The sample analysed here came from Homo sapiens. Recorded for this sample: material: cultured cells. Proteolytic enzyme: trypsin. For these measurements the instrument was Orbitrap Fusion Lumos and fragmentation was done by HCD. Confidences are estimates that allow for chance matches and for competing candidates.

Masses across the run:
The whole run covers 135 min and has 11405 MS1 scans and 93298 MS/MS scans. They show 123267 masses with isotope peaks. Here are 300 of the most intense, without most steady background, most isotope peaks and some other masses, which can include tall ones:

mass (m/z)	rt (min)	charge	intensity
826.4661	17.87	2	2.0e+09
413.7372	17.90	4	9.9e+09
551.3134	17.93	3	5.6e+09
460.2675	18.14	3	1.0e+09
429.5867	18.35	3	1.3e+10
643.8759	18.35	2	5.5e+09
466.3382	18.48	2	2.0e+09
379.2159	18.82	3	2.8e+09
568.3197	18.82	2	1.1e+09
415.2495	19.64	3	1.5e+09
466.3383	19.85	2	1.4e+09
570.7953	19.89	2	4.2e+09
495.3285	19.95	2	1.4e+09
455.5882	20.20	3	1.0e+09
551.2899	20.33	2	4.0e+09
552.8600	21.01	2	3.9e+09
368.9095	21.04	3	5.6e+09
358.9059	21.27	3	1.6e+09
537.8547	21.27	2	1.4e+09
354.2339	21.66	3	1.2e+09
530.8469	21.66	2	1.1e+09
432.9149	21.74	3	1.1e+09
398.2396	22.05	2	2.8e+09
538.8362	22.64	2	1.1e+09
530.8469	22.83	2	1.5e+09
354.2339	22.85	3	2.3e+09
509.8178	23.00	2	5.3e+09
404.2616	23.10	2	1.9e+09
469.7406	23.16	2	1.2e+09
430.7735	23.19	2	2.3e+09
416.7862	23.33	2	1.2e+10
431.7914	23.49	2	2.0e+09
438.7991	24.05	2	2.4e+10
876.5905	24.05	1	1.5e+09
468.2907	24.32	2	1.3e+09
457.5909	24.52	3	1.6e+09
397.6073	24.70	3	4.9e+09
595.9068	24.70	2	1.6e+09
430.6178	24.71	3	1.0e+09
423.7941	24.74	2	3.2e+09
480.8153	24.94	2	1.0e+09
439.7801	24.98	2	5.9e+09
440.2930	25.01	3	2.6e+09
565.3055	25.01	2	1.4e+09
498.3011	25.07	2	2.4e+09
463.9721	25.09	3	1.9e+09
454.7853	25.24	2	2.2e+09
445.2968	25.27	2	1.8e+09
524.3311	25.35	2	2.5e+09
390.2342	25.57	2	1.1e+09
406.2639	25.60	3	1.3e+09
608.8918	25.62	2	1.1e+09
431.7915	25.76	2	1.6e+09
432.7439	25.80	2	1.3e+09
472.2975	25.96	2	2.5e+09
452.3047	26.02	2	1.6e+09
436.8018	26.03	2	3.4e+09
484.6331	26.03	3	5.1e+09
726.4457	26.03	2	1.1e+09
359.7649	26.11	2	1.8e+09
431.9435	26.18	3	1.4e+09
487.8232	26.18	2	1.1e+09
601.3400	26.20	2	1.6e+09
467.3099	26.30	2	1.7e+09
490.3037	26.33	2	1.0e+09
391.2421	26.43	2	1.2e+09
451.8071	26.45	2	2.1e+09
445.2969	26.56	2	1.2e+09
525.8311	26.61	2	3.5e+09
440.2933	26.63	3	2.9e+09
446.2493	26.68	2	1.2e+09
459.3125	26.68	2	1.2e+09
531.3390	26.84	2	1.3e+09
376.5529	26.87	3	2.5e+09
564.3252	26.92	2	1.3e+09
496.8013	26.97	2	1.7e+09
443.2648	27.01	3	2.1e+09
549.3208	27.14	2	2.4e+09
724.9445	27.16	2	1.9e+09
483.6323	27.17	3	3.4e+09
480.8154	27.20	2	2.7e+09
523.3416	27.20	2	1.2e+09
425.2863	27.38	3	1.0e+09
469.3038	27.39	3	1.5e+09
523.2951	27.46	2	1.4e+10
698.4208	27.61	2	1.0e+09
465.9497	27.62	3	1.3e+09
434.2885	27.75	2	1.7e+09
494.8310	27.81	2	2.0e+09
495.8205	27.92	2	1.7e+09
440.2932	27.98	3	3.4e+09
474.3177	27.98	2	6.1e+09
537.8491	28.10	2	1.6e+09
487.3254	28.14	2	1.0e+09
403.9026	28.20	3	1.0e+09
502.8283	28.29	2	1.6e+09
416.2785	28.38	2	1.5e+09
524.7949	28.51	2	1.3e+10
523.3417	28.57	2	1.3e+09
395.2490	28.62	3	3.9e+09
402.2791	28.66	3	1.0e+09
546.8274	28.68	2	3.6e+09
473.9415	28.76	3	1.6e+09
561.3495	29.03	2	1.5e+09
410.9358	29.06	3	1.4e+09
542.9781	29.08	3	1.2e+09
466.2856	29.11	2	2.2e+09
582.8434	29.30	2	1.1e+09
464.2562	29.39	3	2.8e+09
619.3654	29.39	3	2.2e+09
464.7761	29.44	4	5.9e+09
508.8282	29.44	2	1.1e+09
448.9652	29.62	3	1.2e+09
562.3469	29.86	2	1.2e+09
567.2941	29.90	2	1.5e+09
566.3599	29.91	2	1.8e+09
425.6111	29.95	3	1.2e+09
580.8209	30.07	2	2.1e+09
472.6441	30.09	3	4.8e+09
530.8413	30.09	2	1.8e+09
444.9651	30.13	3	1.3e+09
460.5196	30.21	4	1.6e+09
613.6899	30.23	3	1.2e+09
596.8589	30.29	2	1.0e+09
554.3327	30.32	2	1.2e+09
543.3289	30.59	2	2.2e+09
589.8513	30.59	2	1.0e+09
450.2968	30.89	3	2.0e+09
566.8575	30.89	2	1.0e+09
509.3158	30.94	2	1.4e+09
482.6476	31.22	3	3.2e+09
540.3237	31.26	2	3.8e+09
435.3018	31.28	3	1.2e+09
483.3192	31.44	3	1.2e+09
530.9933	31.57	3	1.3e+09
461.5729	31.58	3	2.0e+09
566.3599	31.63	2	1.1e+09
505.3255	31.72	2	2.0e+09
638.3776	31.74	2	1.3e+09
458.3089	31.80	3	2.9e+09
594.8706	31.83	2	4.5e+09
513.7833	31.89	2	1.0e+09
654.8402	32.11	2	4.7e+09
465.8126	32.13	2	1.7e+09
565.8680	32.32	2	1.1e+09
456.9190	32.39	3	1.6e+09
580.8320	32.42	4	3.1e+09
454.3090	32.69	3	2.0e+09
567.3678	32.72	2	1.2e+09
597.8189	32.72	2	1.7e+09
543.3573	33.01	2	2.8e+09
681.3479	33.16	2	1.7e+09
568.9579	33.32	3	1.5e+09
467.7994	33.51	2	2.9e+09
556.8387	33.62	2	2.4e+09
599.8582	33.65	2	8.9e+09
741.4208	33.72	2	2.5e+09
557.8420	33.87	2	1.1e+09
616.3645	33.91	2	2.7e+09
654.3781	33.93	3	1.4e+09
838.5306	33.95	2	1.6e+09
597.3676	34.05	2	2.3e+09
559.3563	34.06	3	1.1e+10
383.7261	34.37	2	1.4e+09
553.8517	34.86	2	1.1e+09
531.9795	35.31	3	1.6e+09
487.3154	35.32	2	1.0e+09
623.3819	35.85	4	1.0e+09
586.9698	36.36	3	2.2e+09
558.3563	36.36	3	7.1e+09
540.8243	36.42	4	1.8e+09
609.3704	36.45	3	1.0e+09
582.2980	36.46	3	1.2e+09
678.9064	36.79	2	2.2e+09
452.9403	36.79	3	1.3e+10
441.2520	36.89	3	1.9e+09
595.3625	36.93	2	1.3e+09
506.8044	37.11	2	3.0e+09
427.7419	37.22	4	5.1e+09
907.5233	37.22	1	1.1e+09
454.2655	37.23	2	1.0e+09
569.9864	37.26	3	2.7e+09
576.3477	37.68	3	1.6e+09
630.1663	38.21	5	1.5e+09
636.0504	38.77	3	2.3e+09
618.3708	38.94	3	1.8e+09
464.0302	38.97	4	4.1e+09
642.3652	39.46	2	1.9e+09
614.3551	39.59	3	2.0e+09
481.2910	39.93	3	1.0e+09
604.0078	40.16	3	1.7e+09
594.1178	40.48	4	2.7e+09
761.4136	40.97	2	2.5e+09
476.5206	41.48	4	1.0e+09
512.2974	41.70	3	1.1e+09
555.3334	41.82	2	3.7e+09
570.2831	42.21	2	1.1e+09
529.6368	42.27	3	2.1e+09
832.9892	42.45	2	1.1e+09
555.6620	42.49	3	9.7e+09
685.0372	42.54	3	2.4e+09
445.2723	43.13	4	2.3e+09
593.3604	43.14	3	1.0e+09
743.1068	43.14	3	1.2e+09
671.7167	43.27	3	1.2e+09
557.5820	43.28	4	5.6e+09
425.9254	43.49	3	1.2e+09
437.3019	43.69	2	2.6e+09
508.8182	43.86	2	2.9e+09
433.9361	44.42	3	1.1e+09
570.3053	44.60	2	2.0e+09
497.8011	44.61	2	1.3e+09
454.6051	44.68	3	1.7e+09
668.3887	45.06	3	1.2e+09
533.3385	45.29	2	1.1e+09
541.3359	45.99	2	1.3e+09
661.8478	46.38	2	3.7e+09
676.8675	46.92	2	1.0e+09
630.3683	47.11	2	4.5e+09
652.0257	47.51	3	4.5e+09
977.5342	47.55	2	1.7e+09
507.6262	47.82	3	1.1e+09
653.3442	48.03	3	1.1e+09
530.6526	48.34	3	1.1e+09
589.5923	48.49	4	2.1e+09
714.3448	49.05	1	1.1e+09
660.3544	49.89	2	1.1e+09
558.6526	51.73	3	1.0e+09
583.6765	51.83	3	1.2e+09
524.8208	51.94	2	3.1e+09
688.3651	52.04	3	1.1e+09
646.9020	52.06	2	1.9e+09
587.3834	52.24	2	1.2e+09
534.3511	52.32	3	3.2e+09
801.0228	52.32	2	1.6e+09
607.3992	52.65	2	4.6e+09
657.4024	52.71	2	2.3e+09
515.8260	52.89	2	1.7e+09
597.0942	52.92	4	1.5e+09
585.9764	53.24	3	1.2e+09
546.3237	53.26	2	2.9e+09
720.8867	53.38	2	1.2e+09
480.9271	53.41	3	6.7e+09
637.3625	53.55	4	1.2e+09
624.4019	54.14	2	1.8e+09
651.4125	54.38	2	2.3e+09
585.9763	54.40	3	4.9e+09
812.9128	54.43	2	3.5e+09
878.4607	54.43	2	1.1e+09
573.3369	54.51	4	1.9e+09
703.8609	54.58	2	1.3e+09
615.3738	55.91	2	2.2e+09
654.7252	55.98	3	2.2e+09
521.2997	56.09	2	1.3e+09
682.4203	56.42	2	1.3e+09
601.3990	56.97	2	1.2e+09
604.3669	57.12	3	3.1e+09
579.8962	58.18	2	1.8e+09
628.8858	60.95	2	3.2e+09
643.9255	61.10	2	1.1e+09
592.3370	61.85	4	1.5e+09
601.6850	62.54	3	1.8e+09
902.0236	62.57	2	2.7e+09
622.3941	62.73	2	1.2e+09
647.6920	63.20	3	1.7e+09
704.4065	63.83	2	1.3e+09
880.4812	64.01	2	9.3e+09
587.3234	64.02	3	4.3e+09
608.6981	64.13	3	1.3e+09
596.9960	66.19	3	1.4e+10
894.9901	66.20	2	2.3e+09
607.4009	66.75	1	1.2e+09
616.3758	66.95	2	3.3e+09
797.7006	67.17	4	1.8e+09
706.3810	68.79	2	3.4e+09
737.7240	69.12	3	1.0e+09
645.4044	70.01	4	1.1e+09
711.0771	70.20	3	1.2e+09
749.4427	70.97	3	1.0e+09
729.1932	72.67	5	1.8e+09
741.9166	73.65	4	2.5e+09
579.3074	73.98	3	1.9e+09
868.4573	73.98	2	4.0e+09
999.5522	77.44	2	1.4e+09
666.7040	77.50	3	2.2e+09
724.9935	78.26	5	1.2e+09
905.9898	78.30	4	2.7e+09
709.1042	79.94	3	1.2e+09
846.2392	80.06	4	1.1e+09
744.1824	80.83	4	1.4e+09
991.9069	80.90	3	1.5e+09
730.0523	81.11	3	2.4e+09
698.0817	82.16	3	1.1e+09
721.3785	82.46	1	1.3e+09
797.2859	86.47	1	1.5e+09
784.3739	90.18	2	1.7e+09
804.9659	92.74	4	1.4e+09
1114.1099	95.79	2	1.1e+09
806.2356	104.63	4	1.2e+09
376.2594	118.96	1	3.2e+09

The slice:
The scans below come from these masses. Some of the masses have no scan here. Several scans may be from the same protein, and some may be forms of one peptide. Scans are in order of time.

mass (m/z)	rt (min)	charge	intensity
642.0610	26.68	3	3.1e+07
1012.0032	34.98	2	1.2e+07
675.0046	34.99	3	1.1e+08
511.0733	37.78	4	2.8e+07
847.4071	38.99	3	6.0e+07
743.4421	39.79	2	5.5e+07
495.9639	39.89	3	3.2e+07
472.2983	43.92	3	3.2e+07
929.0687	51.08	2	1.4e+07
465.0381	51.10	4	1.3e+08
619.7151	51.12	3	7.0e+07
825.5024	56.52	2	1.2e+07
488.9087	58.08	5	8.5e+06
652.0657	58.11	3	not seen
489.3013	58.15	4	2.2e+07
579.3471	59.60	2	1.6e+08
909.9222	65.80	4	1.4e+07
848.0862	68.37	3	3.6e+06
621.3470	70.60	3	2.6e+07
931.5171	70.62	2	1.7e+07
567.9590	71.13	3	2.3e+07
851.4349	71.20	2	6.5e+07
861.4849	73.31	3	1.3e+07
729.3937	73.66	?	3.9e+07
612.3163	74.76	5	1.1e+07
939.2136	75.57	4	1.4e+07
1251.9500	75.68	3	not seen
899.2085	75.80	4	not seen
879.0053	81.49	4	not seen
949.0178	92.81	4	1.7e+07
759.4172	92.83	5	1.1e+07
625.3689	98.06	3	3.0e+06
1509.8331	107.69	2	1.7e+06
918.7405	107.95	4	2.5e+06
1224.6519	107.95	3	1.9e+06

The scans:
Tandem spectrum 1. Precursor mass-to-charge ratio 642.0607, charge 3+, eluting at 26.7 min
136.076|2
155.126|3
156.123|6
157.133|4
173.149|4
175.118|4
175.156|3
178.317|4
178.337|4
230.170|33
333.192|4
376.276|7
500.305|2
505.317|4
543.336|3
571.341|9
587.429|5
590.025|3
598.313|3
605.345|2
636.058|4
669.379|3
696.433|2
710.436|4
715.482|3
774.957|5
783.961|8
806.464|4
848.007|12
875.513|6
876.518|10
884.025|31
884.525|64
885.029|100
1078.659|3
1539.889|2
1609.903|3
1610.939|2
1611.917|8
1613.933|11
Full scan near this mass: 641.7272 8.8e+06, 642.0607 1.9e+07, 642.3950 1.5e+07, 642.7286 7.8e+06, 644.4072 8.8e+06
Fragment ions: cleaved tag at 230.170 | y1 at 376.276 | b7^2 at 774.957 | b1 at 587.429 | prec-H2O^3 at 636.058 | b6^2 at 710.436 | y2 at 505.317 | y7^2 at 669.379 | y5 at 1078.659 | b2 at 715.482 | y6^2 at 605.345
Ranked matches:
* (tmt)-K(tmt)QMSK(tmt)EEK(tmt) [0.90]
From: DNA topoisomerase 1 (TOP1, P11387)

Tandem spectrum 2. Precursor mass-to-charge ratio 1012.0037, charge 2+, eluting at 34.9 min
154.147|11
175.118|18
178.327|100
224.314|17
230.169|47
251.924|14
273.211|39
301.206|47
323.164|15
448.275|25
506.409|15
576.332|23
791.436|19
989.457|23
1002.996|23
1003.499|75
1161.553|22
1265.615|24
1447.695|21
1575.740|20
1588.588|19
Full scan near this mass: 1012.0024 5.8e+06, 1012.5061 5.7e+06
Fragment ions: prec-NH3^2 at 1003.499 | b1 at 301.206 | cleaved tag at 230.169 | a1 at 273.211 | b2 at 448.275 | b10 at 1265.615 | b3 at 576.332 | y8 at 989.457 | prec-H2O^2 at 1002.996 | y10 at 1161.553 | y13 at 1447.695 | y14 at 1575.740 | b5 at 791.436 | y1 at 175.118
Ranked matches:
* (tmt)-AFQNTATAC(cam)APVSHYR [0.99]
From: Phosphorylated adapter RNA export protein (PHAX, Q9H814)

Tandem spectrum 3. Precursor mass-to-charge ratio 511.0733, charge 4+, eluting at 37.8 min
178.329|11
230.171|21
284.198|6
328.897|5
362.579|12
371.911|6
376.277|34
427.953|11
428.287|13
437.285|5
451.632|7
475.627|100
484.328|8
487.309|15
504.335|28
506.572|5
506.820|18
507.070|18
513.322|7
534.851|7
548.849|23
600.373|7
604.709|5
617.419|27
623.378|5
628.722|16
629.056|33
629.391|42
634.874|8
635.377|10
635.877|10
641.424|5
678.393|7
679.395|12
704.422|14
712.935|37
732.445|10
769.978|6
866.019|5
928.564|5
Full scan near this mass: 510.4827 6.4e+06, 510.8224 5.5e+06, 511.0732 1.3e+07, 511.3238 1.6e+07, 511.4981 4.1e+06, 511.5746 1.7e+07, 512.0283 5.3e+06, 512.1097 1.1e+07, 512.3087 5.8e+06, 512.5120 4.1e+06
Fragment ions: b8^3 at 475.627 | b8^2 at 712.935 | y1 at 376.277 | y2 at 504.335 | y3 at 617.419 | b5-NH3^2 at 548.849 | cleaved tag at 230.171 | prec-NH3^4 at 506.820 | prec-NH3^4 iso1 at 507.070 | y2-NH3 at 487.309 | b8-NH3^2 at 704.422 | y4 at 732.445 | b4-NH3^2 at 484.328 | b9^3 at 513.322 | b5^3 at 371.911 | prec-H2O^4 at 506.572 | y6 at 928.564 | b7^3 at 437.285 | b4^3 at 328.897
Ranked matches:
* (tmt)-K(tmt)QIREPVDLQK(tmt) [0.99]
From: Zinc finger protein 148 (ZNF148, Q9UQR1)

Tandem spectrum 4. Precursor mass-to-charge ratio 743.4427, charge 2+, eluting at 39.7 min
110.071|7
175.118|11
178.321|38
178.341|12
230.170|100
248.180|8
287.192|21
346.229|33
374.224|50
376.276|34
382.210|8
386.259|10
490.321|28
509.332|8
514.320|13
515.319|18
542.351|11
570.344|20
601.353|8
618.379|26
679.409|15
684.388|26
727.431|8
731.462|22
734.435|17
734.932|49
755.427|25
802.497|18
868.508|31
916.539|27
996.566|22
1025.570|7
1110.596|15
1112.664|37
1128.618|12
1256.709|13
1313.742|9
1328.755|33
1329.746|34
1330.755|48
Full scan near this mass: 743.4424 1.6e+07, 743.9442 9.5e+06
Fragment ions: cleaved tag at 230.170 | b2 at 374.224 | prec-NH3^2 at 734.932 | y8 at 1112.664 | y1 at 376.276 | a2 at 346.229 | b7 at 868.508 | y2 at 490.321 | y6 at 916.539 | b5 at 684.388 | y3 at 618.379 | b6 at 755.427 | y4 at 731.462 | b8 at 996.566 | b1 at 287.192 | b4 at 570.344 | y5 at 802.497 | prec-H2O^2 at 734.435 | a4 at 542.351 | int(PVNA) at 382.210 | a6 at 727.431 | y3-NH3 at 601.353
Ranked matches:
* (tmt)-GSPVNALQNK(tmt) [0.99]
From: THO complex subunit 2 (THOC2, Q8NI27)

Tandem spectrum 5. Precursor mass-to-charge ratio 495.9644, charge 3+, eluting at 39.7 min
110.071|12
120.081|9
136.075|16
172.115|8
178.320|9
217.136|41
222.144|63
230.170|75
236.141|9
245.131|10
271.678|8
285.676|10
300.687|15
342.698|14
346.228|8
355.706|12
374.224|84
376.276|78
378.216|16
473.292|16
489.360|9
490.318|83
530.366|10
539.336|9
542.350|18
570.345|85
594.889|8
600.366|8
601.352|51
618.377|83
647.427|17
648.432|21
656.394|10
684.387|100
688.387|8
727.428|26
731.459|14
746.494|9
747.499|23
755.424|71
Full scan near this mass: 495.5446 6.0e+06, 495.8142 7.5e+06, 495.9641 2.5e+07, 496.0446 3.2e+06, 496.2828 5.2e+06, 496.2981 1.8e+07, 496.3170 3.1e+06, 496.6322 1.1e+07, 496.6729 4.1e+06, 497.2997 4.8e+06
The same neutral mass as scan 4, in a different charge state and at about the same time. The peaks in common include that scan's b2, b4, b5, b6, y1, y2, y3 and y4.
Fragment ions: b5 at 684.387 | b4 at 570.345 | b2 at 374.224 | y3 at 618.377 | y2 at 490.318 | y1 at 376.276 | cleaved tag at 230.170 | b6 at 755.424 | y3-NH3 at 601.352 | a6 at 727.428 | a4 at 542.350 | y2-NH3 at 473.292 | y4 at 731.459 | a5 at 656.394 | a2 at 346.228 | y3-H2O at 600.366
Ranked matches:
* (tmt)-GSPVNALQNK(tmt) [0.99]
From: THO complex subunit 2 (THOC2, Q8NI27)

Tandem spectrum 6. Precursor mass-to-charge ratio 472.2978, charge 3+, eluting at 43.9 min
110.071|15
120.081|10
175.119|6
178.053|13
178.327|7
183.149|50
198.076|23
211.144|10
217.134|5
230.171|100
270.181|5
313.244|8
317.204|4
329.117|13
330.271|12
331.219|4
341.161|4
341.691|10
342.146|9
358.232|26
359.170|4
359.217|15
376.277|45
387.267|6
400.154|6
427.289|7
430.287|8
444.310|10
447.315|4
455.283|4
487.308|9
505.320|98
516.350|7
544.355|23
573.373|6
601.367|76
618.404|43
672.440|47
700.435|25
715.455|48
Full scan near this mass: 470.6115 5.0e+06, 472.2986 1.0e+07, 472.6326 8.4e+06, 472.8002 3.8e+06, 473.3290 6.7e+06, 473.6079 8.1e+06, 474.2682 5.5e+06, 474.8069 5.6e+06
Fragment ions: cleaved tag at 230.171 | y2 at 505.320 | b3 at 601.367 | int(PI-CO) at 183.149 | y4 at 715.455 | a4 at 672.440 | y1 at 376.277 | y3 at 618.404 | y4^2 at 358.232 | b4 at 700.435 | a1 at 330.271 | int(PI) at 211.144 | y2-H2O at 487.308 | a2 at 516.350 | a3 at 573.373
Ranked matches:
* K(tmt)WGVPIEK(tmt) [0.90]
* (tmt)-KWGVPIEK(tmt) [0.05]
From: DNA topoisomerase 1 (TOP1, P11387)

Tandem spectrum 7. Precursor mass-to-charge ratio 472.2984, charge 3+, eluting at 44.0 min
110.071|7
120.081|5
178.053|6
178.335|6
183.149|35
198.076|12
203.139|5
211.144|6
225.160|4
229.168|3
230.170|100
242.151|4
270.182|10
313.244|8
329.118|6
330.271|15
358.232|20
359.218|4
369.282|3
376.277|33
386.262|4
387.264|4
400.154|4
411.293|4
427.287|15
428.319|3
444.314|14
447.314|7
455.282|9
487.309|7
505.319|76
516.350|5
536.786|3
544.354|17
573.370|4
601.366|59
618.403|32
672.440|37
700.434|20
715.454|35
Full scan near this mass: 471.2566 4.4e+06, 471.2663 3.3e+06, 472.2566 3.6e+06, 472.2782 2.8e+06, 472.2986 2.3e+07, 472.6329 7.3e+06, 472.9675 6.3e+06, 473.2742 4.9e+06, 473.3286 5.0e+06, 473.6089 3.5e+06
Same precursor as scan 6 and at about the same time. Recurring here: that scan's b3, b4, y1, y2, y3, y4 and y4^2.
Fragment ions: cleaved tag at 230.170 | y2 at 505.319 | b3 at 601.366 | a4 at 672.440 | int(PI-CO) at 183.149 | y4 at 715.454 | y1 at 376.277 | y3 at 618.403 | b4 at 700.434 | y4^2 at 358.232 | a1 at 330.271 | y2-H2O at 487.309 | int(PI) at 211.144 | a2 at 516.350 | a3 at 573.370
Ranked matches:
* K(tmt)WGVPIEK(tmt) [0.90]
From: DNA topoisomerase 1 (TOP1, P11387)

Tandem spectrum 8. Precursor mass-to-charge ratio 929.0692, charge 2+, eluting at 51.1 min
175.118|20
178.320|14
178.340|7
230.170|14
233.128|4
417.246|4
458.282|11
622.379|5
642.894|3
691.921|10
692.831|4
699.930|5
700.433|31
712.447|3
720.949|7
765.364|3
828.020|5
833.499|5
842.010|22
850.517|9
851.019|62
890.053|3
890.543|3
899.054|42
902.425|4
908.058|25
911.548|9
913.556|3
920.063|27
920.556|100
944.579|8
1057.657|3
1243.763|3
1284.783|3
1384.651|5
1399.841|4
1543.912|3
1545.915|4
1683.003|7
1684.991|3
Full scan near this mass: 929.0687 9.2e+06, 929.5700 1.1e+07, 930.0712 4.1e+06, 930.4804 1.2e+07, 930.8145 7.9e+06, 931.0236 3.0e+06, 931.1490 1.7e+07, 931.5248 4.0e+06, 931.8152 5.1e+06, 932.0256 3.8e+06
Fragment ions: prec-NH3^2 at 920.556 | y9^2 at 700.433 | prec-H2O^2 at 920.063 | b10^2 at 842.010 | y1 at 175.118 | cleaved tag at 230.170 | b2 at 458.282 | y9-NH3^2 at 691.921 | b4 at 944.579 | b8^2 at 720.949 | b10 at 1683.003 | b10-NH3^2 at 833.499 | y9 at 1399.841 | y3 at 417.246 | y7 at 913.556 | b7 at 1284.783 | b5 at 1057.657 | b7^2 at 642.894 | b8-NH3^2 at 712.447
Ranked matches:
* (tmt)-IDK(tmt)ELINRIER [0.99]
From: Tryptophan--tRNA ligase, cytoplasmic (WARS1, P23381)

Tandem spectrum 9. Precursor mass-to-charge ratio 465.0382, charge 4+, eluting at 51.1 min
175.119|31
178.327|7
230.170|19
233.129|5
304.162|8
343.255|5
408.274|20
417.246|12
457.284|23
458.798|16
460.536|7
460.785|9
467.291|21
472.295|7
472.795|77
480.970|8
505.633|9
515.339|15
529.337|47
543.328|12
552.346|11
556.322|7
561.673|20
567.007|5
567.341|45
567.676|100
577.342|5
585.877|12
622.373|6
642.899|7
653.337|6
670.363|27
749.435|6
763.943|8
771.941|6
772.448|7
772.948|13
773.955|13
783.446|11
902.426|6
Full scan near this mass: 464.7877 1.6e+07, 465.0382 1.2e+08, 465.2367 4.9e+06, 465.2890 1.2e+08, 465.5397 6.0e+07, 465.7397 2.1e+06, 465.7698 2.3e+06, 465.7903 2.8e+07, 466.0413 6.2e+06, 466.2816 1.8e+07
Same neutral mass as scan 8, in a different charge state and at about the same time. Recurring here: that scan's b7^2, y1 and y3.
Fragment ions: b4^2 at 472.795 | b5^2 at 529.337 | y1 at 175.119 | y5-NH3 at 670.363 | y7^2 at 457.284 | y9^3 at 467.291 | b3^2 at 408.274 | cleaved tag at 230.170 | y3 at 417.246 | b6^2 at 585.877 | y6-NH3 at 783.446 | prec-NH3^4 at 460.785 | y10^3 at 505.633 | b8^3 at 480.970 | y2 at 304.162 | b7^2 at 642.899 | y4-NH3 at 556.322 | prec-H2O^4 at 460.536 | y10-NH3^2 at 749.435 | b1 at 343.255
Ranked matches:
* (tmt)-IDK(tmt)ELINRIER [0.99]
From: Tryptophan--tRNA ligase, cytoplasmic (WARS1, P23381)

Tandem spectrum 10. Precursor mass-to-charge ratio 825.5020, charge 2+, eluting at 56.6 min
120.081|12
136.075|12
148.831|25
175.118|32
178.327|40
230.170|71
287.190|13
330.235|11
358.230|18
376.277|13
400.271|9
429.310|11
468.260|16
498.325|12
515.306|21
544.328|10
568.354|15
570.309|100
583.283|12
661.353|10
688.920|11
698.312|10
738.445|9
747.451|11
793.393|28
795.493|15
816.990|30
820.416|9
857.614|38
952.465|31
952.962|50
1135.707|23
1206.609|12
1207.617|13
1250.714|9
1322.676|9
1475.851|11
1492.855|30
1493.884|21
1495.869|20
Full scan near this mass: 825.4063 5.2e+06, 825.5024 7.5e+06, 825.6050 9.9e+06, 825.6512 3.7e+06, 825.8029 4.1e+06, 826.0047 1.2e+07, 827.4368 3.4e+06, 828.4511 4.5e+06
Fragment ions: cleaved tag at 230.170 | y5 at 857.614 | y1 at 175.118 | prec-NH3^2 at 816.990 | b5 at 793.393 | y7 at 1135.707 | b3 at 515.306 | y7^2 at 568.354 | b1 at 287.190 | Imm-Y at 136.075 | y5^2 at 429.310 | b8^2 at 688.920 | b2 at 400.271 | b9^2 at 738.445 | y8 at 1250.714
Ranked matches:
* (tmt)-GIDYDK(tmt)LIVR [0.99]
From: Tryptophan--tRNA ligase, cytoplasmic (WARS1, P23381)

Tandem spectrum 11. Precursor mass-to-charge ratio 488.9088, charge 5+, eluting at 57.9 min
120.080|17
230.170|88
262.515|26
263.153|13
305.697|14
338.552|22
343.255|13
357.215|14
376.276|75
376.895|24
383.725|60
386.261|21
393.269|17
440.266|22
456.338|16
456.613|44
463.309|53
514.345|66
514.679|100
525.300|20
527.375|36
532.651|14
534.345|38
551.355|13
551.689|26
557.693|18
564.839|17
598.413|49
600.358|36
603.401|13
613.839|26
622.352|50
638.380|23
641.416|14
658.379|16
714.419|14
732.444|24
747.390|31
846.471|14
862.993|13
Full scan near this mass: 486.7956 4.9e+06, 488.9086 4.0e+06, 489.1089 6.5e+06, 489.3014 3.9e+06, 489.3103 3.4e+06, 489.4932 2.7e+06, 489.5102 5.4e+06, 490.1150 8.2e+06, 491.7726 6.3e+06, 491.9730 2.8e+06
Fragment ions: none made
Ranked matches: no reliable match

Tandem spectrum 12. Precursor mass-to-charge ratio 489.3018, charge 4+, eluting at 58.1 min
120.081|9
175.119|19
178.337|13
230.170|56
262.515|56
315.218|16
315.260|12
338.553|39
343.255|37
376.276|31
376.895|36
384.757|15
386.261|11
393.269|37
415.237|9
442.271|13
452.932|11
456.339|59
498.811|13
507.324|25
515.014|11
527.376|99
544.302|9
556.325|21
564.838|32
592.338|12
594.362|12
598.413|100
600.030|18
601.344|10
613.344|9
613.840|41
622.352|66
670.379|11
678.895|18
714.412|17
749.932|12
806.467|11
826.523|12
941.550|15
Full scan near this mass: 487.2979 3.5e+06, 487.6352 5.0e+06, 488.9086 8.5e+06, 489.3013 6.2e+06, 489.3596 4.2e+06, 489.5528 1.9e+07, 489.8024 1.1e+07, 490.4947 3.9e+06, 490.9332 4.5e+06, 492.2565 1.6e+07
Fragment ions: b4 at 598.413 | b3 at 527.376 | y8^2 at 622.352 | b2 at 456.339 | y4^3 at 262.515 | cleaved tag at 230.170 | y8-NH3^2 at 613.840 | y6^3 at 338.553 | y4^2 at 393.269 | b1 at 343.255 | y7^3 at 376.895 | y7^2 at 564.838 | y6^2 at 507.324 | y7-NH3^2 at 556.325 | y1 at 175.119 | y9^2 at 678.895 | y10^2 at 714.412 | y3^2 at 315.218 | y4-NH3^2 at 384.757 | b7 at 941.550 | y6-NH3^2 at 498.811 | y5-NH3^2 at 442.271 | b6 at 826.523 | a1 at 315.260 | y11^2 at 749.932 | y12^2 at 806.467 | y9-NH3^2 at 670.379 | y9^3 at 452.932 | y8^3 at 415.237 | y8-H2O^2 at 613.344
Ranked matches:
* (tmt)-LLAAIDDIDRPK(tmt)R [0.99]
From: Syndetin (VPS50, Q96JG6)

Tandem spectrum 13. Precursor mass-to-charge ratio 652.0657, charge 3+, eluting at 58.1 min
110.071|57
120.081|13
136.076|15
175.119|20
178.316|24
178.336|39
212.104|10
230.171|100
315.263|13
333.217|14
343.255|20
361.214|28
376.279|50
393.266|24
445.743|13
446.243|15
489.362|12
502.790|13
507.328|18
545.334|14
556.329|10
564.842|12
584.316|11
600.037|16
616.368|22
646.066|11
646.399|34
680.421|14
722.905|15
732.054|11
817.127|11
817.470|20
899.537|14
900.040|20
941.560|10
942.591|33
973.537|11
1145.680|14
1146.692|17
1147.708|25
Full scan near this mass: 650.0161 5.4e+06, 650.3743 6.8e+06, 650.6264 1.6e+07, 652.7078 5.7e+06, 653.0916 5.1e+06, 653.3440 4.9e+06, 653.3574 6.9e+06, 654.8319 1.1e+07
Same neutral mass as scan 12, at another charge and at about the same time. Recurring here: scan 12's b1, b7, y1, y4^2, y6^2 and y7^2.
Fragment ions: cleaved tag at 230.171 | prec-NH3^3 at 646.399 | y4^2 at 393.266 | b1 at 343.255 | y1 at 175.119 | y6^2 at 507.328 | a1 at 315.263 | y7^2 at 564.842 | prec-H2O^3 at 646.066 | y7-NH3^2 at 556.329 | b7 at 941.560
Ranked matches:
* (tmt)-LLAAIDDIDRPK(tmt)R [0.90]
From: Syndetin (VPS50, Q96JG6)

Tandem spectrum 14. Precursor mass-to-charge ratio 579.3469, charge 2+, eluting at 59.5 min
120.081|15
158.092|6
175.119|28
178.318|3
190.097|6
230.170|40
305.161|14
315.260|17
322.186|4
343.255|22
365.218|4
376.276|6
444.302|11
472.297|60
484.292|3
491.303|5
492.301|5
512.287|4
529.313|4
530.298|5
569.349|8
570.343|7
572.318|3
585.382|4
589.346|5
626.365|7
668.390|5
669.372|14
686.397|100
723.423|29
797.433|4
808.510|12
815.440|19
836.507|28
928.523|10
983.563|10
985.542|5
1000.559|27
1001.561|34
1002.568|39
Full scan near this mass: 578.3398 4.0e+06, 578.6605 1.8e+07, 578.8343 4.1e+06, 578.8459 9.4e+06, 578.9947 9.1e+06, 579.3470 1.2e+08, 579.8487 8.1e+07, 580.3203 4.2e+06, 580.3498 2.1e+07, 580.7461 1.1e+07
Fragment ions: y6 at 686.397 | b2 at 472.297 | cleaved tag at 230.170 | b5 at 723.423 | b6 at 836.507 | y1 at 175.119 | b1 at 343.255 | y7 at 815.440 | a1 at 315.260 | Imm-F at 120.081 | y6-NH3 at 669.372 | y2-NH3 at 305.161 | a6 at 808.510 | a2 at 444.302 | b3 at 569.349 | prec-H2O^2 at 570.343 | y1-NH3 at 158.092 | y5 at 589.346 | y7-H2O at 797.433 | int(PPGL) at 365.218 | int(PPGLF) at 512.287 | y2 at 322.186 | y5-NH3 at 572.318
Ranked matches:
* (tmt)-IEPPGLFR [0.99]
From: DNA topoisomerase 1 (TOP1, P11387) (or a close relative)

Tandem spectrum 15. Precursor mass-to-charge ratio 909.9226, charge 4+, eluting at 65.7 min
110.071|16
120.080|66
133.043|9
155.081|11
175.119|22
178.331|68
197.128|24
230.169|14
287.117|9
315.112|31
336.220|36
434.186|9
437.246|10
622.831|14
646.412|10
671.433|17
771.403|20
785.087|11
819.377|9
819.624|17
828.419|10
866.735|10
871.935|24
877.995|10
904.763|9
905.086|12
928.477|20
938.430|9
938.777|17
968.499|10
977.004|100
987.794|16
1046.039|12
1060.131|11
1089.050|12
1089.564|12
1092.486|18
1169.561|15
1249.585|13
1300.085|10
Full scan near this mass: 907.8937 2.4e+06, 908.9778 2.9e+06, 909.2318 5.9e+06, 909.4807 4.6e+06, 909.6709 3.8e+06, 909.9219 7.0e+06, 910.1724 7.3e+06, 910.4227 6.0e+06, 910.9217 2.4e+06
Fragment ions: none made
Ranked matches: unassigned

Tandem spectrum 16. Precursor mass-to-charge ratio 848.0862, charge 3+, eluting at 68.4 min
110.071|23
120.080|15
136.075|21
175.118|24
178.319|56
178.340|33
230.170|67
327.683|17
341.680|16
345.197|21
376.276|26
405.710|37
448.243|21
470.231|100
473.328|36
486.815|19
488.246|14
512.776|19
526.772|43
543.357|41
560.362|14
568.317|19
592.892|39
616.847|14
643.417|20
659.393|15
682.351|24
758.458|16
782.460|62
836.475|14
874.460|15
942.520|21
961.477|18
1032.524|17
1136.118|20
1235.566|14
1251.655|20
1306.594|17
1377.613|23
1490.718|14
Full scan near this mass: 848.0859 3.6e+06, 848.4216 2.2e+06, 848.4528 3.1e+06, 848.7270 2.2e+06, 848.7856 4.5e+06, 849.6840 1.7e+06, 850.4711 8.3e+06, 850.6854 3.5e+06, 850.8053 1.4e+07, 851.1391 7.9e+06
Fragment ions: b6^2 at 470.231 | cleaved tag at 230.170 | b7^2 at 526.772 | b5^2 at 405.710 | b4 at 682.351 | y1 at 175.118 | Imm-H at 110.071 | b2 at 448.243 | y11 at 1306.594 | b4^2 at 341.680 | y10 at 1235.566 | y13 at 1490.718
Ranked matches:
* (tmt)-SMPHQEILAADEVLQESEMR [0.90]
From: Zinc finger protein 148 (ZNF148, Q9UQR1)

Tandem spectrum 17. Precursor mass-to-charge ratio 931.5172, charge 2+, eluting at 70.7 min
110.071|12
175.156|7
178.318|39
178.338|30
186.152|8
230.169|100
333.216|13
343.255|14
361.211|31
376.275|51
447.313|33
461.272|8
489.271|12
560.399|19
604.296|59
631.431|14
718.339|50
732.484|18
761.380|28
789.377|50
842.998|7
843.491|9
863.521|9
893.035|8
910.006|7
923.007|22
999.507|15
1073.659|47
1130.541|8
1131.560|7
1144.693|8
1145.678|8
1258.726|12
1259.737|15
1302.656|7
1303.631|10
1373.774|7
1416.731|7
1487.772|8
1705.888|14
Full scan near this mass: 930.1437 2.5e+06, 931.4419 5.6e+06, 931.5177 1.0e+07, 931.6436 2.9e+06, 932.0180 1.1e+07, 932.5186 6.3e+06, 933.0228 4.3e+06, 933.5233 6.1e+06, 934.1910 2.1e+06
Fragment ions: cleaved tag at 230.169 | b3 at 604.296 | y1 at 376.275 | b4 at 718.339 | b5 at 789.377 | y8 at 1073.659 | y2 at 447.313 | b1 at 361.211 | a5 at 761.380 | prec-NH3^2 at 923.007 | y3 at 560.399 | y5 at 732.484 | b7 at 999.507 | y10 iso1 at 1259.737 | y4 at 631.431 | a1 at 333.216 | y10 at 1258.726 | b2 at 489.271 | y6 at 863.521 | a2 at 461.272 | b8 at 1130.541 | y9 at 1144.693 | b10 at 1302.656 | y11 at 1373.774
Ranked matches:
* (tmt)-MQDNAPLMTALAK(tmt) [0.99]
From: Signal recognition particle receptor subunit alpha (SRPRA, P08240)

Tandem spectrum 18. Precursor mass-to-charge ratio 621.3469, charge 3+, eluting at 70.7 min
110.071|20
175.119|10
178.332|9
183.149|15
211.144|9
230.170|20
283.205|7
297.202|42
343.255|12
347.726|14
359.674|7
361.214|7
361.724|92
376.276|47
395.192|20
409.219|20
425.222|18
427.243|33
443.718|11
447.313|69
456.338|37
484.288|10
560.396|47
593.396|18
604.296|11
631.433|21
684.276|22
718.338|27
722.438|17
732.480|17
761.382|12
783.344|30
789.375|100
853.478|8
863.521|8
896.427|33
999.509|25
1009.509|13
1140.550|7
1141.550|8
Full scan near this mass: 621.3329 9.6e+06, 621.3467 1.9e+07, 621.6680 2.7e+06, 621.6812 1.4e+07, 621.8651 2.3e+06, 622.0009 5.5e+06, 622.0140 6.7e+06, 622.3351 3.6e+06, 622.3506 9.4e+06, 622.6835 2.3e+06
The same neutral mass as scan 17, in a different charge state and at about the same time. Shared peaks include scan 17's b5, b7, y1, y2, y3, y4, y5 and y6.
Fragment ions: b5 at 789.375 | y2 at 447.313 | y1 at 376.276 | y3 at 560.396 | b4 at 718.338 | b7 at 999.509 | y4 at 631.433 | cleaved tag at 230.170 | y5 at 732.480 | a5 at 761.382 | b3 at 604.296 | y6 at 863.521 | b1 at 361.214
Ranked matches:
* (tmt)-MQDNAPLMTALAK(tmt) [0.99]
From: Signal recognition particle receptor subunit alpha (SRPRA, P08240)
Further peaks fit a co-eluting peptide: (tmt)-LLHEMILVC(cam)DAYR (3+, m/z 621.33): y1 at 175.119 | y3 at 409.219 | b2 at 456.338 | b3 at 593.396 | y5 at 684.276 | b4 at 722.438 | y6 at 783.344 | b5 at 853.478 | y7 at 896.427 | y8 at 1009.509 | y9 at 1140.550

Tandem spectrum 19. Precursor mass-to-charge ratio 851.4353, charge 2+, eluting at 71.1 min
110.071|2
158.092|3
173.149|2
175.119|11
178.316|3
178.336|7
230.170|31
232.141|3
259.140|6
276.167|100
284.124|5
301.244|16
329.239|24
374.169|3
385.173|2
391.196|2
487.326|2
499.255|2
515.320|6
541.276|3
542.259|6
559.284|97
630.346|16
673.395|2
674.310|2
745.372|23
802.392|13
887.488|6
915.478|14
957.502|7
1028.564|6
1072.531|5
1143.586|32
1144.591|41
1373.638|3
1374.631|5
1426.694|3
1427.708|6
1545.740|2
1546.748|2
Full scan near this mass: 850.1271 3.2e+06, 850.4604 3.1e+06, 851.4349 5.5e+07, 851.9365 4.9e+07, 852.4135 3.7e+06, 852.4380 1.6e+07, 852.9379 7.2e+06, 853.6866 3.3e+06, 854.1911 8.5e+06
Fragment ions: y2 at 276.167 | y5 at 559.284 | b8 iso1 at 1144.591 | b8 at 1143.586 | cleaved tag at 230.170 | b1 at 329.239 | b4 at 745.372 | a1 at 301.244 | b3 at 630.346 | b6 at 915.478 | b5 at 802.392 | y1 at 175.119 | y9 at 957.502 | y5-NH3 at 542.259 | a6 at 887.488 | b2 at 515.320 | y2-NH3 at 259.140 | b7 at 1028.564 | int(DPA) at 284.124 | y10 at 1072.531 | y3-NH3 at 374.169 | b11 at 1426.694 | y1-NH3 at 158.092 | y5-H2O at 541.276 | y12 at 1373.638 | int(PADT) at 385.173 | y3 at 391.196 | a2 at 487.326 | y6 at 674.310
Ranked matches:
* (tmt)-VWDDGIIDPADTR [0.99]
From: Methylcrotonoyl-CoA carboxylase beta chain, mitochondrial (MCCC2, Q9HCC0)

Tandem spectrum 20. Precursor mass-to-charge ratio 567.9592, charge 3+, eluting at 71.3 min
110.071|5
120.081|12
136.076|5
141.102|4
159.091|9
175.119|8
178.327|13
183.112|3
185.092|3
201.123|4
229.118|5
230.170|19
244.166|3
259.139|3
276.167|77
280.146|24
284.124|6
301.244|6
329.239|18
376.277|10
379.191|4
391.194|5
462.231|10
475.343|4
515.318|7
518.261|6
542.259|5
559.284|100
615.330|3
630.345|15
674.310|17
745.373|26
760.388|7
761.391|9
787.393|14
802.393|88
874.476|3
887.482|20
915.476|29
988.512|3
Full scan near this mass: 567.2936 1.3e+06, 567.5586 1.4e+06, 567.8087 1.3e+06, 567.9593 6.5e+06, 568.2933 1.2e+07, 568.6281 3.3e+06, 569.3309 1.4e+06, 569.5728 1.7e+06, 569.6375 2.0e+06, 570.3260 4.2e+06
Same neutral mass as scan 19, in a different charge state and at about the same time. Recurring here: scan 19's b4, b5, b6, y1, y2, y3, y5 and y6.
Fragment ions: y5 at 559.284 | b5 at 802.393 | y2 at 276.167 | b6 at 915.476 | b4 at 745.373 | y5^2 at 280.146 | a6 at 887.482 | cleaved tag at 230.170 | b1 at 329.239 | y6 at 674.310 | b3 at 630.345 | y7 at 787.393 | y4 at 462.231 | Imm-W at 159.091 | y1 at 175.119 | b2 at 515.318 | a1 at 301.244 | int(DPA) at 284.124 | y5-NH3 at 542.259 | int(ID) at 229.118 | y3 at 391.194 | int(ID-CO) at 201.123 | y2-NH3 at 259.139
Ranked matches:
* (tmt)-VWDDGIIDPADTR [0.99]
From: Methylcrotonoyl-CoA carboxylase beta chain, mitochondrial (MCCC2, Q9HCC0)

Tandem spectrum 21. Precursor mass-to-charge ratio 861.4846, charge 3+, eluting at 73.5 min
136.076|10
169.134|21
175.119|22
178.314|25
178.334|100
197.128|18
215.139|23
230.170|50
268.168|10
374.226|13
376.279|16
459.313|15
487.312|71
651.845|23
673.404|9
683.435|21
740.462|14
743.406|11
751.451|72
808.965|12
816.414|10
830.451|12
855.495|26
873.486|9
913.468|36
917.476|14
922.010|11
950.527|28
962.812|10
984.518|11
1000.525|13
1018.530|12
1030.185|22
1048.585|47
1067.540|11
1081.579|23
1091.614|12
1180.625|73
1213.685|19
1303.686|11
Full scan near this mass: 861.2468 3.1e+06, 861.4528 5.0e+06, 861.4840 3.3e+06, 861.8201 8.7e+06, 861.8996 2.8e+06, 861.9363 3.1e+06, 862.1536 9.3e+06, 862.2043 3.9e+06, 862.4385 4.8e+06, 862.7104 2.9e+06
Fragment ions: y11^2 at 751.451 | b3 at 487.312 | cleaved tag at 230.170 | y17^2 at 1048.585 | y15^2 at 950.527 | prec-H2O^3 at 855.495 | b9 at 1081.579 | y1 at 175.119 | b5 at 683.435 | int(PV-CO) at 169.134 | int(PV) at 197.128 | a3 at 459.313 | b6 at 740.462 | b2 at 374.226 | y12^2 at 808.965 | y14^2 at 922.010 | int(GLP) at 268.168 | y9^2 at 673.404 | y13^2 at 873.486
Ranked matches:
* (tmt)-SGLPVGPEN(deam)GVELSK(tmt)EELIR [0.90]
From: Signal recognition particle receptor subunit alpha (SRPRA, P08240)

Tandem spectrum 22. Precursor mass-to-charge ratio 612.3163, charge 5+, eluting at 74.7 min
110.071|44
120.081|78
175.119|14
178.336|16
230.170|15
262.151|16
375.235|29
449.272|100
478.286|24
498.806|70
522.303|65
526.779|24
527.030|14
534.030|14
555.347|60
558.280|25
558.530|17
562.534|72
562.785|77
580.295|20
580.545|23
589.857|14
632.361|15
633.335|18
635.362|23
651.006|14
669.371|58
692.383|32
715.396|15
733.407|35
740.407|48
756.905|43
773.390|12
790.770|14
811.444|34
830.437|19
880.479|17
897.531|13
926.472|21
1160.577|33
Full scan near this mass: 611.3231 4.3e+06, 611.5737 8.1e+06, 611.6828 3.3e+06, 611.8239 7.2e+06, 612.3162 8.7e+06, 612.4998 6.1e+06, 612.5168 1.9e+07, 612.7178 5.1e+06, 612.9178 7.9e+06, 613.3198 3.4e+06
Fragment ions: b6^2 at 449.272 | Imm-F at 120.081 | b7^2 at 498.806 | y4 at 522.303 | b8^2 at 555.347 | y5 at 669.371 | y6 at 740.407 | Imm-H at 110.071 | b11^2 at 756.905 | y7 at 811.444 | y10 at 1160.577 | b10^2 at 692.383 | y3 at 375.235 | b9^2 at 635.362 | y8 at 926.472 | b12^2 at 830.437 | b14^3 at 633.335 | y2 at 262.151 | cleaved tag at 230.170 | y1 at 175.119 | b6 at 897.531 | y13^2 at 773.390
Ranked matches:
* (tmt)-RVPSIDVLC(cam)NEFHTPHDAAFFLSR [0.99]
From: THO complex subunit 2 (THOC2, Q8NI27)

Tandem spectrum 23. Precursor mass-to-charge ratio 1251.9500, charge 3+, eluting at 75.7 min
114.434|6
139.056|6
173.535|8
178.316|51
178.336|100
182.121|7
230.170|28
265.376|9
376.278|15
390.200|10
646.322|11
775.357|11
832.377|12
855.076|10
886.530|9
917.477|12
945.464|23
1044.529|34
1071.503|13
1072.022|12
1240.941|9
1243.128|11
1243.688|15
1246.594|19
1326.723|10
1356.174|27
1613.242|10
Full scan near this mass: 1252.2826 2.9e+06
Fragment ions: b7 at 1044.529 | cleaved tag at 230.170 | b6 at 945.464 | y1 at 376.278 | b17^2 at 1071.503 | b5 at 832.377 | b3 at 646.322 | b4 at 775.357 | b1 at 390.200 | y5 at 886.530
Ranked matches:
* (tmt)-C(cam)QQEGLVPEGGVEEERDHWQQFYFLSK(tmt) [0.90]
From: F-box only protein 2 (FBXO2, Q9UK22)

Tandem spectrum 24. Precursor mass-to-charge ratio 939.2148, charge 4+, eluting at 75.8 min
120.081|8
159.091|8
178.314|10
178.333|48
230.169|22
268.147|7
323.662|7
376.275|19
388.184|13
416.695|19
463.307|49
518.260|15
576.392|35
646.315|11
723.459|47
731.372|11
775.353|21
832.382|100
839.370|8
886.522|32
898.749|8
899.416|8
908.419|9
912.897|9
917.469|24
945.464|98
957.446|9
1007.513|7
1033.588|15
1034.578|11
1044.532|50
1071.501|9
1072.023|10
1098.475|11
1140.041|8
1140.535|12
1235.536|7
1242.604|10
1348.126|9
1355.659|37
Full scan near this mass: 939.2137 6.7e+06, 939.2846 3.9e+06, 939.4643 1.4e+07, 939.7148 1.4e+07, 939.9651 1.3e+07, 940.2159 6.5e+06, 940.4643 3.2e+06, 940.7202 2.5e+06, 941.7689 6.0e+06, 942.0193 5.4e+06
Same neutral mass as scan 23, in a different charge state and at about the same time. The peaks in common include scan 23's b3, b4, b5, b6, b7, b17^2, y1 and y5.
Fragment ions: b5 at 832.382 | b6 at 945.464 | b7 at 1044.532 | y2 at 463.307 | y4 at 723.459 | y20^2 at 1355.659 | y3 at 576.392 | y5 at 886.522 | a6 at 917.469 | cleaved tag at 230.169 | b4 at 775.353 | y1 at 376.275 | b2 at 518.260 | y6 at 1033.588 | b3 at 646.315 | y18^2 at 1242.604 | b17^2 at 1071.501 | Imm-F at 120.081 | Imm-W at 159.091
Ranked matches:
* (tmt)-C(cam)QQEGLVPEGGVEEERDHWQQFYFLSK(tmt) [0.99]
From: F-box only protein 2 (FBXO2, Q9UK22)

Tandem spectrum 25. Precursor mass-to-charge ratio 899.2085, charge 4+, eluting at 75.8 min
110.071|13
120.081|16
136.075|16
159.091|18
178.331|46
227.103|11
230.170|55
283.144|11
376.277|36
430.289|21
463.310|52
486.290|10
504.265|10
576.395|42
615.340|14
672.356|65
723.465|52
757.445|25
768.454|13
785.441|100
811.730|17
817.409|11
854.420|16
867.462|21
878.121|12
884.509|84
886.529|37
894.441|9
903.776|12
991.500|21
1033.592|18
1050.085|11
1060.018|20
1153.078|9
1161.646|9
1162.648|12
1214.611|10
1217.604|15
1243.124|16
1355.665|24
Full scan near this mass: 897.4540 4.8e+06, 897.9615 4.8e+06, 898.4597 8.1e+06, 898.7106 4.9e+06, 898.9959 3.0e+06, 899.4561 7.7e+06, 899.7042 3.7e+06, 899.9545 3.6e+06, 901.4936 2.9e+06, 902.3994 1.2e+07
Against scan 23, this peptide measures about 160.02 Da lighter. The peaks in common include scan 23's y1 and y5. Moved by the same mass, divided by the ion's charge: scan 23's b3 to 486.290 (b2 here), b5 to 672.356 (b4 here), b6 to 785.441 (b5 here), b7 to 884.509 (b6 here), b17^2 to 991.500 (b16^2 here).
Fragment ions: b5 at 785.441 | b6 at 884.509 | b4 at 672.356 | cleaved tag at 230.170 | y2 at 463.310 | y4 at 723.465 | y3 at 576.395 | y5 at 886.529 | y1 at 376.277 | a5 at 757.445 | y20^2 at 1355.665 | b16^2 at 991.500 | b17^2 at 1060.018 | y6 at 1033.592 | Imm-W at 159.091 | b19^3 at 811.730 | b20^3 at 854.420 | Imm-F at 120.081 | Imm-Y at 136.075 | Imm-H at 110.071 | int(PE) at 227.103 | b2 at 486.290
Ranked matches:
* (tmt)-QQEGLVPEGGVEEERDHWQQFYFLSK(tmt) [0.99]
From: F-box only protein 2 (FBXO2, Q9UK22)

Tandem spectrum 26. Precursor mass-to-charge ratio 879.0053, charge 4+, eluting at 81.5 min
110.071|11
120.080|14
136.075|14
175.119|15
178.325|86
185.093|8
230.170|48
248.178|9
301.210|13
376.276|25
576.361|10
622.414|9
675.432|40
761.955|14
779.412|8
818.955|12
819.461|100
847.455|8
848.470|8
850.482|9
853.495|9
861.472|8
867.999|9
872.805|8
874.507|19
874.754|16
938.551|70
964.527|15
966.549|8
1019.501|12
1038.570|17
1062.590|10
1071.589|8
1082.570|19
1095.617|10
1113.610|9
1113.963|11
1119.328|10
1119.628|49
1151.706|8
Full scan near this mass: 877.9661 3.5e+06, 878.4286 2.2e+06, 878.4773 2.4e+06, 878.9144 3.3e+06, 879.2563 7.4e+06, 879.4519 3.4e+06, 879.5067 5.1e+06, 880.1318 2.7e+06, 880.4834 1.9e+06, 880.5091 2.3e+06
Fragment ions: b11^2 at 819.461 | y13^2 at 938.551 | cleaved tag at 230.170 | y8^2 at 675.432 | y1 at 376.276 | b16^2 at 1082.570 | prec-H2O^4 at 874.507 | y22^3 at 1038.570 | prec-NH3^4 at 874.754 | b21^3 at 964.527 | b10^2 at 761.955 | Imm-F at 120.080 | Imm-Y at 136.075 | b1 at 301.210 | y6^2 at 576.361 | y3 at 622.414 | b12^2 at 867.999 | y6 at 1151.706 | y20^3 at 966.549 | b5 at 779.412 | y23^3 at 1071.589 | int(PS) at 185.093
Ranked matches:
* (tmt)-AVSEYVSSIK(tmt)DPSNLDVVGK(tmt)DVFK(tmt) [0.90]
From: Constitutive coactivator of PPAR-gamma-like protein 2 (FAM120C, Q9NX05)

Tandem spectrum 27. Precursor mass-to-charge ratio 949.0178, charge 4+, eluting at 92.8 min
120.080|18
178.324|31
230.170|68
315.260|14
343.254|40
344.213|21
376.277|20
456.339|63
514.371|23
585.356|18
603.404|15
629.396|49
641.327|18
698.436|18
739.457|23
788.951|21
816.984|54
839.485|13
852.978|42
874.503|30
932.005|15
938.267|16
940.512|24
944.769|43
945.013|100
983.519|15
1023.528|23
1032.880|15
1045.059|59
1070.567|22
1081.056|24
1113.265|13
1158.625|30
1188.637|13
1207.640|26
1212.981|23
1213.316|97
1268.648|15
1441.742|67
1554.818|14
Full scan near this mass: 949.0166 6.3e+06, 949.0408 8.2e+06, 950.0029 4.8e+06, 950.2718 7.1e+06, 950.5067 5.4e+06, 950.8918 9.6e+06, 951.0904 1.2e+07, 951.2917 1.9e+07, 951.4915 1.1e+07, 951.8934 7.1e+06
Fragment ions: prec-NH3^4 iso1 at 945.013 | cleaved tag at 230.170 | y16^2 at 1045.059 | y12^2 at 816.984 | y9^2 at 629.396 | prec-NH3^4 at 944.769 | b10^2 at 852.978 | y13^2 at 874.503 | b14^2 at 1081.056 | b13^2 at 1023.528 | b1 at 344.213 | b9^2 at 788.951 | y1 at 376.277 | b3 at 585.356 | b4 at 698.436 | Imm-F at 120.080 | y3 at 603.404 | y21^3 at 983.519 | y14^2 at 932.005 | b17^2 at 1268.648
Ranked matches:
* (tmt)-NLQLFMENK(tmt)QPEDDLFDRLNTGILNK(tmt) [0.90]
From: DNA topoisomerase 1 (TOP1, P11387)

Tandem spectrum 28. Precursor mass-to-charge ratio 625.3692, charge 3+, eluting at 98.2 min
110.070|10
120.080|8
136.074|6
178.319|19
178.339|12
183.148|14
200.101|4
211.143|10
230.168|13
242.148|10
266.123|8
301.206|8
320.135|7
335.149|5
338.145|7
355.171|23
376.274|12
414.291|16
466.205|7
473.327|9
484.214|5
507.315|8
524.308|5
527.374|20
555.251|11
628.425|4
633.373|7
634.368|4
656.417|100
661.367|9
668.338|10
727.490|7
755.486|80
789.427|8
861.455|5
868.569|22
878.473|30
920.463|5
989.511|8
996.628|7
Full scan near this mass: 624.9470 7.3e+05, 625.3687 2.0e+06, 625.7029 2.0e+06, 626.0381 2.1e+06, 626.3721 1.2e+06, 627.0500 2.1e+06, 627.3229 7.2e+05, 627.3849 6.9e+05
Fragment ions: b4 at 656.417 | b5 at 755.486 | y8 at 878.473 | y3 at 355.171 | b6 at 868.569 | b3 at 527.374 | b2 at 414.291 | int(PL-CO) at 183.148 | cleaved tag at 230.168 | y5 at 555.251 | int(PL) at 211.143 | y6 at 668.338 | int(LQ) at 242.148 | Imm-H at 110.070 | int(PLIAEH) at 661.367 | int(HQ) at 266.123 | b1 at 301.206 | y9-NH3 at 989.511 | y4-H2O at 466.205 | b7 at 996.628 | y3-NH3 at 338.145 | a5 at 727.490 | y4 at 484.214 | int(PLIAE) at 524.308 | y2-H2O at 200.101 | a4 at 628.425
Ranked matches:
* (tmt)-ALIEVLQPLIAEHQA [0.99]
From: Tryptophan--tRNA ligase, cytoplasmic (WARS1, P23381)

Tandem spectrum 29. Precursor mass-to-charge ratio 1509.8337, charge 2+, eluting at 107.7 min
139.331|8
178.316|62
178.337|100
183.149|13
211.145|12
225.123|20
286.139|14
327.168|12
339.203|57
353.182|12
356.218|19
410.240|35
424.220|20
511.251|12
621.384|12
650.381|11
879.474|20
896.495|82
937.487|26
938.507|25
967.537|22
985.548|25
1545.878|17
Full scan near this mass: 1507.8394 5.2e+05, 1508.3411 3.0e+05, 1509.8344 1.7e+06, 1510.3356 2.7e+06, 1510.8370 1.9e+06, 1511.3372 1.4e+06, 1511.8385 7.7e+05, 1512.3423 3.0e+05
Fragment ions: y9 at 896.495 | int(PLQ) at 339.203 | int(PLQA) at 410.240 | y10 at 967.537 | b2-H2O at 225.123 | int(PPSAA) at 424.220 | y9-NH3 at 879.474 | b3 at 356.218 | y16 at 1545.878 | int(LGD) at 286.139 | int(PSAA) at 327.168 | int(PPSA) at 353.182
Ranked matches:
* (ac)-SLLGDPLQALPPSAAPTGPLLAPPAGATLNR [0.60]
From: Mucosa-associated lymphoid tissue lymphoma translocation protein 1 (MALT1, Q9UDY8), if the peptide is right

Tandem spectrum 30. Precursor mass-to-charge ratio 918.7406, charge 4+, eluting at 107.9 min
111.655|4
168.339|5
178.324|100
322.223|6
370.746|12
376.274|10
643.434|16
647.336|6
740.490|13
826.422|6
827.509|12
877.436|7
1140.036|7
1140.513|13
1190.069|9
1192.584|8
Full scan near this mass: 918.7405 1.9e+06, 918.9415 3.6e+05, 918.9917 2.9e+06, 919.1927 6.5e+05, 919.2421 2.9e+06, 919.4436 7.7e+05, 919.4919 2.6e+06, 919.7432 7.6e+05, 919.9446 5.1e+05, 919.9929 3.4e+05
Fragment ions: y4 at 643.434 | y5 at 740.490 | y5^2 at 370.746 | y6 at 827.509 | y1 at 376.274 | b9 at 1192.584 | b18^2 at 1140.036 | b6 at 877.436 | y4^2 at 322.223 | b4 at 647.336
Ranked matches:
* (tmt)-GC(cam)TVTELSDFLQAMEHTEVLQLLSPPGIK(tmt) [0.90]
From: Mucosa-associated lymphoid tissue lymphoma translocation protein 1 (MALT1, Q9UDY8)

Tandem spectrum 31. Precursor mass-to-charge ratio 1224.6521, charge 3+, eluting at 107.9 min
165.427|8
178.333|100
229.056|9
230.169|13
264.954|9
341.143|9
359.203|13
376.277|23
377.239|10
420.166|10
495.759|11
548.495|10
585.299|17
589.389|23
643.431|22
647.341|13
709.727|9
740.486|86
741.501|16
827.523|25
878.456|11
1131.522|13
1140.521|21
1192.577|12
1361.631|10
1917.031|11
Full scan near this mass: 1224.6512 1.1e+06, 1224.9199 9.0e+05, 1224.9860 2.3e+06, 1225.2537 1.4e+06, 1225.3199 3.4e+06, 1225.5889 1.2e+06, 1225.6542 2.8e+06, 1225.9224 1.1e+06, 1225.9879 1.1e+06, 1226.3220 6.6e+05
The same neutral mass as scan 30, in a different charge state and at about the same time. Shared peaks include scan 30's b4, b9, y1, y4, y5 and y6.
Fragment ions: y5 at 740.486 | y6 at 827.523 | y1 at 376.277 | y4 at 643.431 | b4 at 647.341 | b18-NH3^2 at 1131.522 | b9 at 1192.577
Ranked matches:
* (tmt)-GC(cam)TVTELSDFLQAMEHTEVLQLLSPPGIK(tmt) [0.60]
From: Mucosa-associated lymphoid tissue lymphoma translocation protein 1 (MALT1, Q9UDY8), if the peptide is right

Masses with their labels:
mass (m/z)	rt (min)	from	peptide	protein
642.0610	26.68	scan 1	(tmt)-K(tmt)QMSK(tmt)EEK(tmt)	TOP1
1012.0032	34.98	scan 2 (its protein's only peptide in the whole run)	(tmt)-AFQNTATAC(cam)APVSHYR	PHAX (rests on one peptide)
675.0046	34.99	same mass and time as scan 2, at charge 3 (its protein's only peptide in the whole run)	(tmt)-AFQNTATAC(cam)APVSHYR	PHAX (rests on one peptide)
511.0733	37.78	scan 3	(tmt)-K(tmt)QIREPVDLQK(tmt)	ZNF148
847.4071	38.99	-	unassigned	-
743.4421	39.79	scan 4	(tmt)-GSPVNALQNK(tmt)	THOC2
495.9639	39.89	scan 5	(tmt)-GSPVNALQNK(tmt)	THOC2
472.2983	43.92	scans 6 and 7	K(tmt)WGVPIEK(tmt)	TOP1
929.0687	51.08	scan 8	(tmt)-IDK(tmt)ELINRIER	WARS1
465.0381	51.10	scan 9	(tmt)-IDK(tmt)ELINRIER	WARS1
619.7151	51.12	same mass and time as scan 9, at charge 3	(tmt)-IDK(tmt)ELINRIER	WARS1
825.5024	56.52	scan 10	(tmt)-GIDYDK(tmt)LIVR	WARS1
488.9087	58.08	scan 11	unassigned	-
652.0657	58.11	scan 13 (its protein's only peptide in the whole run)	(tmt)-LLAAIDDIDRPK(tmt)R	VPS50 (rests on one peptide)
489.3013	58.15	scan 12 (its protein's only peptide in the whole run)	(tmt)-LLAAIDDIDRPK(tmt)R	VPS50 (rests on one peptide)
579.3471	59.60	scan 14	(tmt)-IEPPGLFR	TOP1 (or a close relative)
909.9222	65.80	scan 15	unassigned	-
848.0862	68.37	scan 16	(tmt)-SMPHQEILAADEVLQESEMR	ZNF148
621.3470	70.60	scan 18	(tmt)-MQDNAPLMTALAK(tmt)	SRPRA
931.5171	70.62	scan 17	(tmt)-MQDNAPLMTALAK(tmt)	SRPRA
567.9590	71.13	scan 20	(tmt)-VWDDGIIDPADTR	MCCC2
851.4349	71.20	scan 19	(tmt)-VWDDGIIDPADTR	MCCC2
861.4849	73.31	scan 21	(tmt)-SGLPVGPEN(deam)GVELSK(tmt)EELIR	SRPRA
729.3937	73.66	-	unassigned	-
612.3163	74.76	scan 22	(tmt)-RVPSIDVLC(cam)NEFHTPHDAAFFLSR	THOC2
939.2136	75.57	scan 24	(tmt)-C(cam)QQEGLVPEGGVEEERDHWQQFYFLSK(tmt)	FBXO2
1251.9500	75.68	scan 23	(tmt)-C(cam)QQEGLVPEGGVEEERDHWQQFYFLSK(tmt)	FBXO2
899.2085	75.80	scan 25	(tmt)-QQEGLVPEGGVEEERDHWQQFYFLSK(tmt)	FBXO2
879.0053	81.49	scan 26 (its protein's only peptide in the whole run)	(tmt)-AVSEYVSSIK(tmt)DPSNLDVVGK(tmt)DVFK(tmt)	FAM120C (rests on one peptide)
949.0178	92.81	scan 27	(tmt)-NLQLFMENK(tmt)QPEDDLFDRLNTGILNK(tmt)	TOP1
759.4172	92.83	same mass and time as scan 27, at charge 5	(tmt)-NLQLFMENK(tmt)QPEDDLFDRLNTGILNK(tmt)	TOP1
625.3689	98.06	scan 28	(tmt)-ALIEVLQPLIAEHQA	WARS1
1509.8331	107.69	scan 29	(ac)-SLLGDPLQALPPSAAPTGPLLAPPAGATLNR (uncertain)	MALT1, if the peptide is right
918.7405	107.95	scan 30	(tmt)-GC(cam)TVTELSDFLQAMEHTEVLQLLSPPGIK(tmt)	MALT1
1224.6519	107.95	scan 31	(tmt)-GC(cam)TVTELSDFLQAMEHTEVLQLLSPPGIK(tmt) (uncertain)	MALT1, if the peptide is right

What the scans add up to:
- Scans 1, 6, 7, 14 and 27: 4 peptides of DNA topoisomerase 1 (TOP1, P11387). These scans cover residues 317-324, 355-362, 550-575 and 735-742 of its 765 residues. 1 of the peptides could also come from a close relative.
- Scans 3 and 16: 2 peptides of Zinc finger protein 148 (ZNF148, Q9UQR1). These scans cover residues 51-70 and 132-142 of its 794 residues.
- Scans 4, 5 and 22: 2 peptides of THO complex subunit 2 (THOC2, Q8NI27). These scans cover residues 406-415 and 796-819 of its 1593 residues.
- Scans 8, 9, 10 and 28: 3 peptides of Tryptophan--tRNA ligase, cytoplasmic (WARS1, P23381). These scans cover residues 97-106, 112-122 and 433-447 of its 471 residues.
- Scans 17, 18 and 21: 2 peptides of Signal recognition particle receptor subunit alpha (SRPRA, P08240). These scans cover residues 192-211 and 525-537 of its 638 residues.
- Scans 23, 24 and 25: 2 peptides of F-box only protein 2 (FBXO2, Q9UK22). These scans cover residues 92-118 of its 296 residues.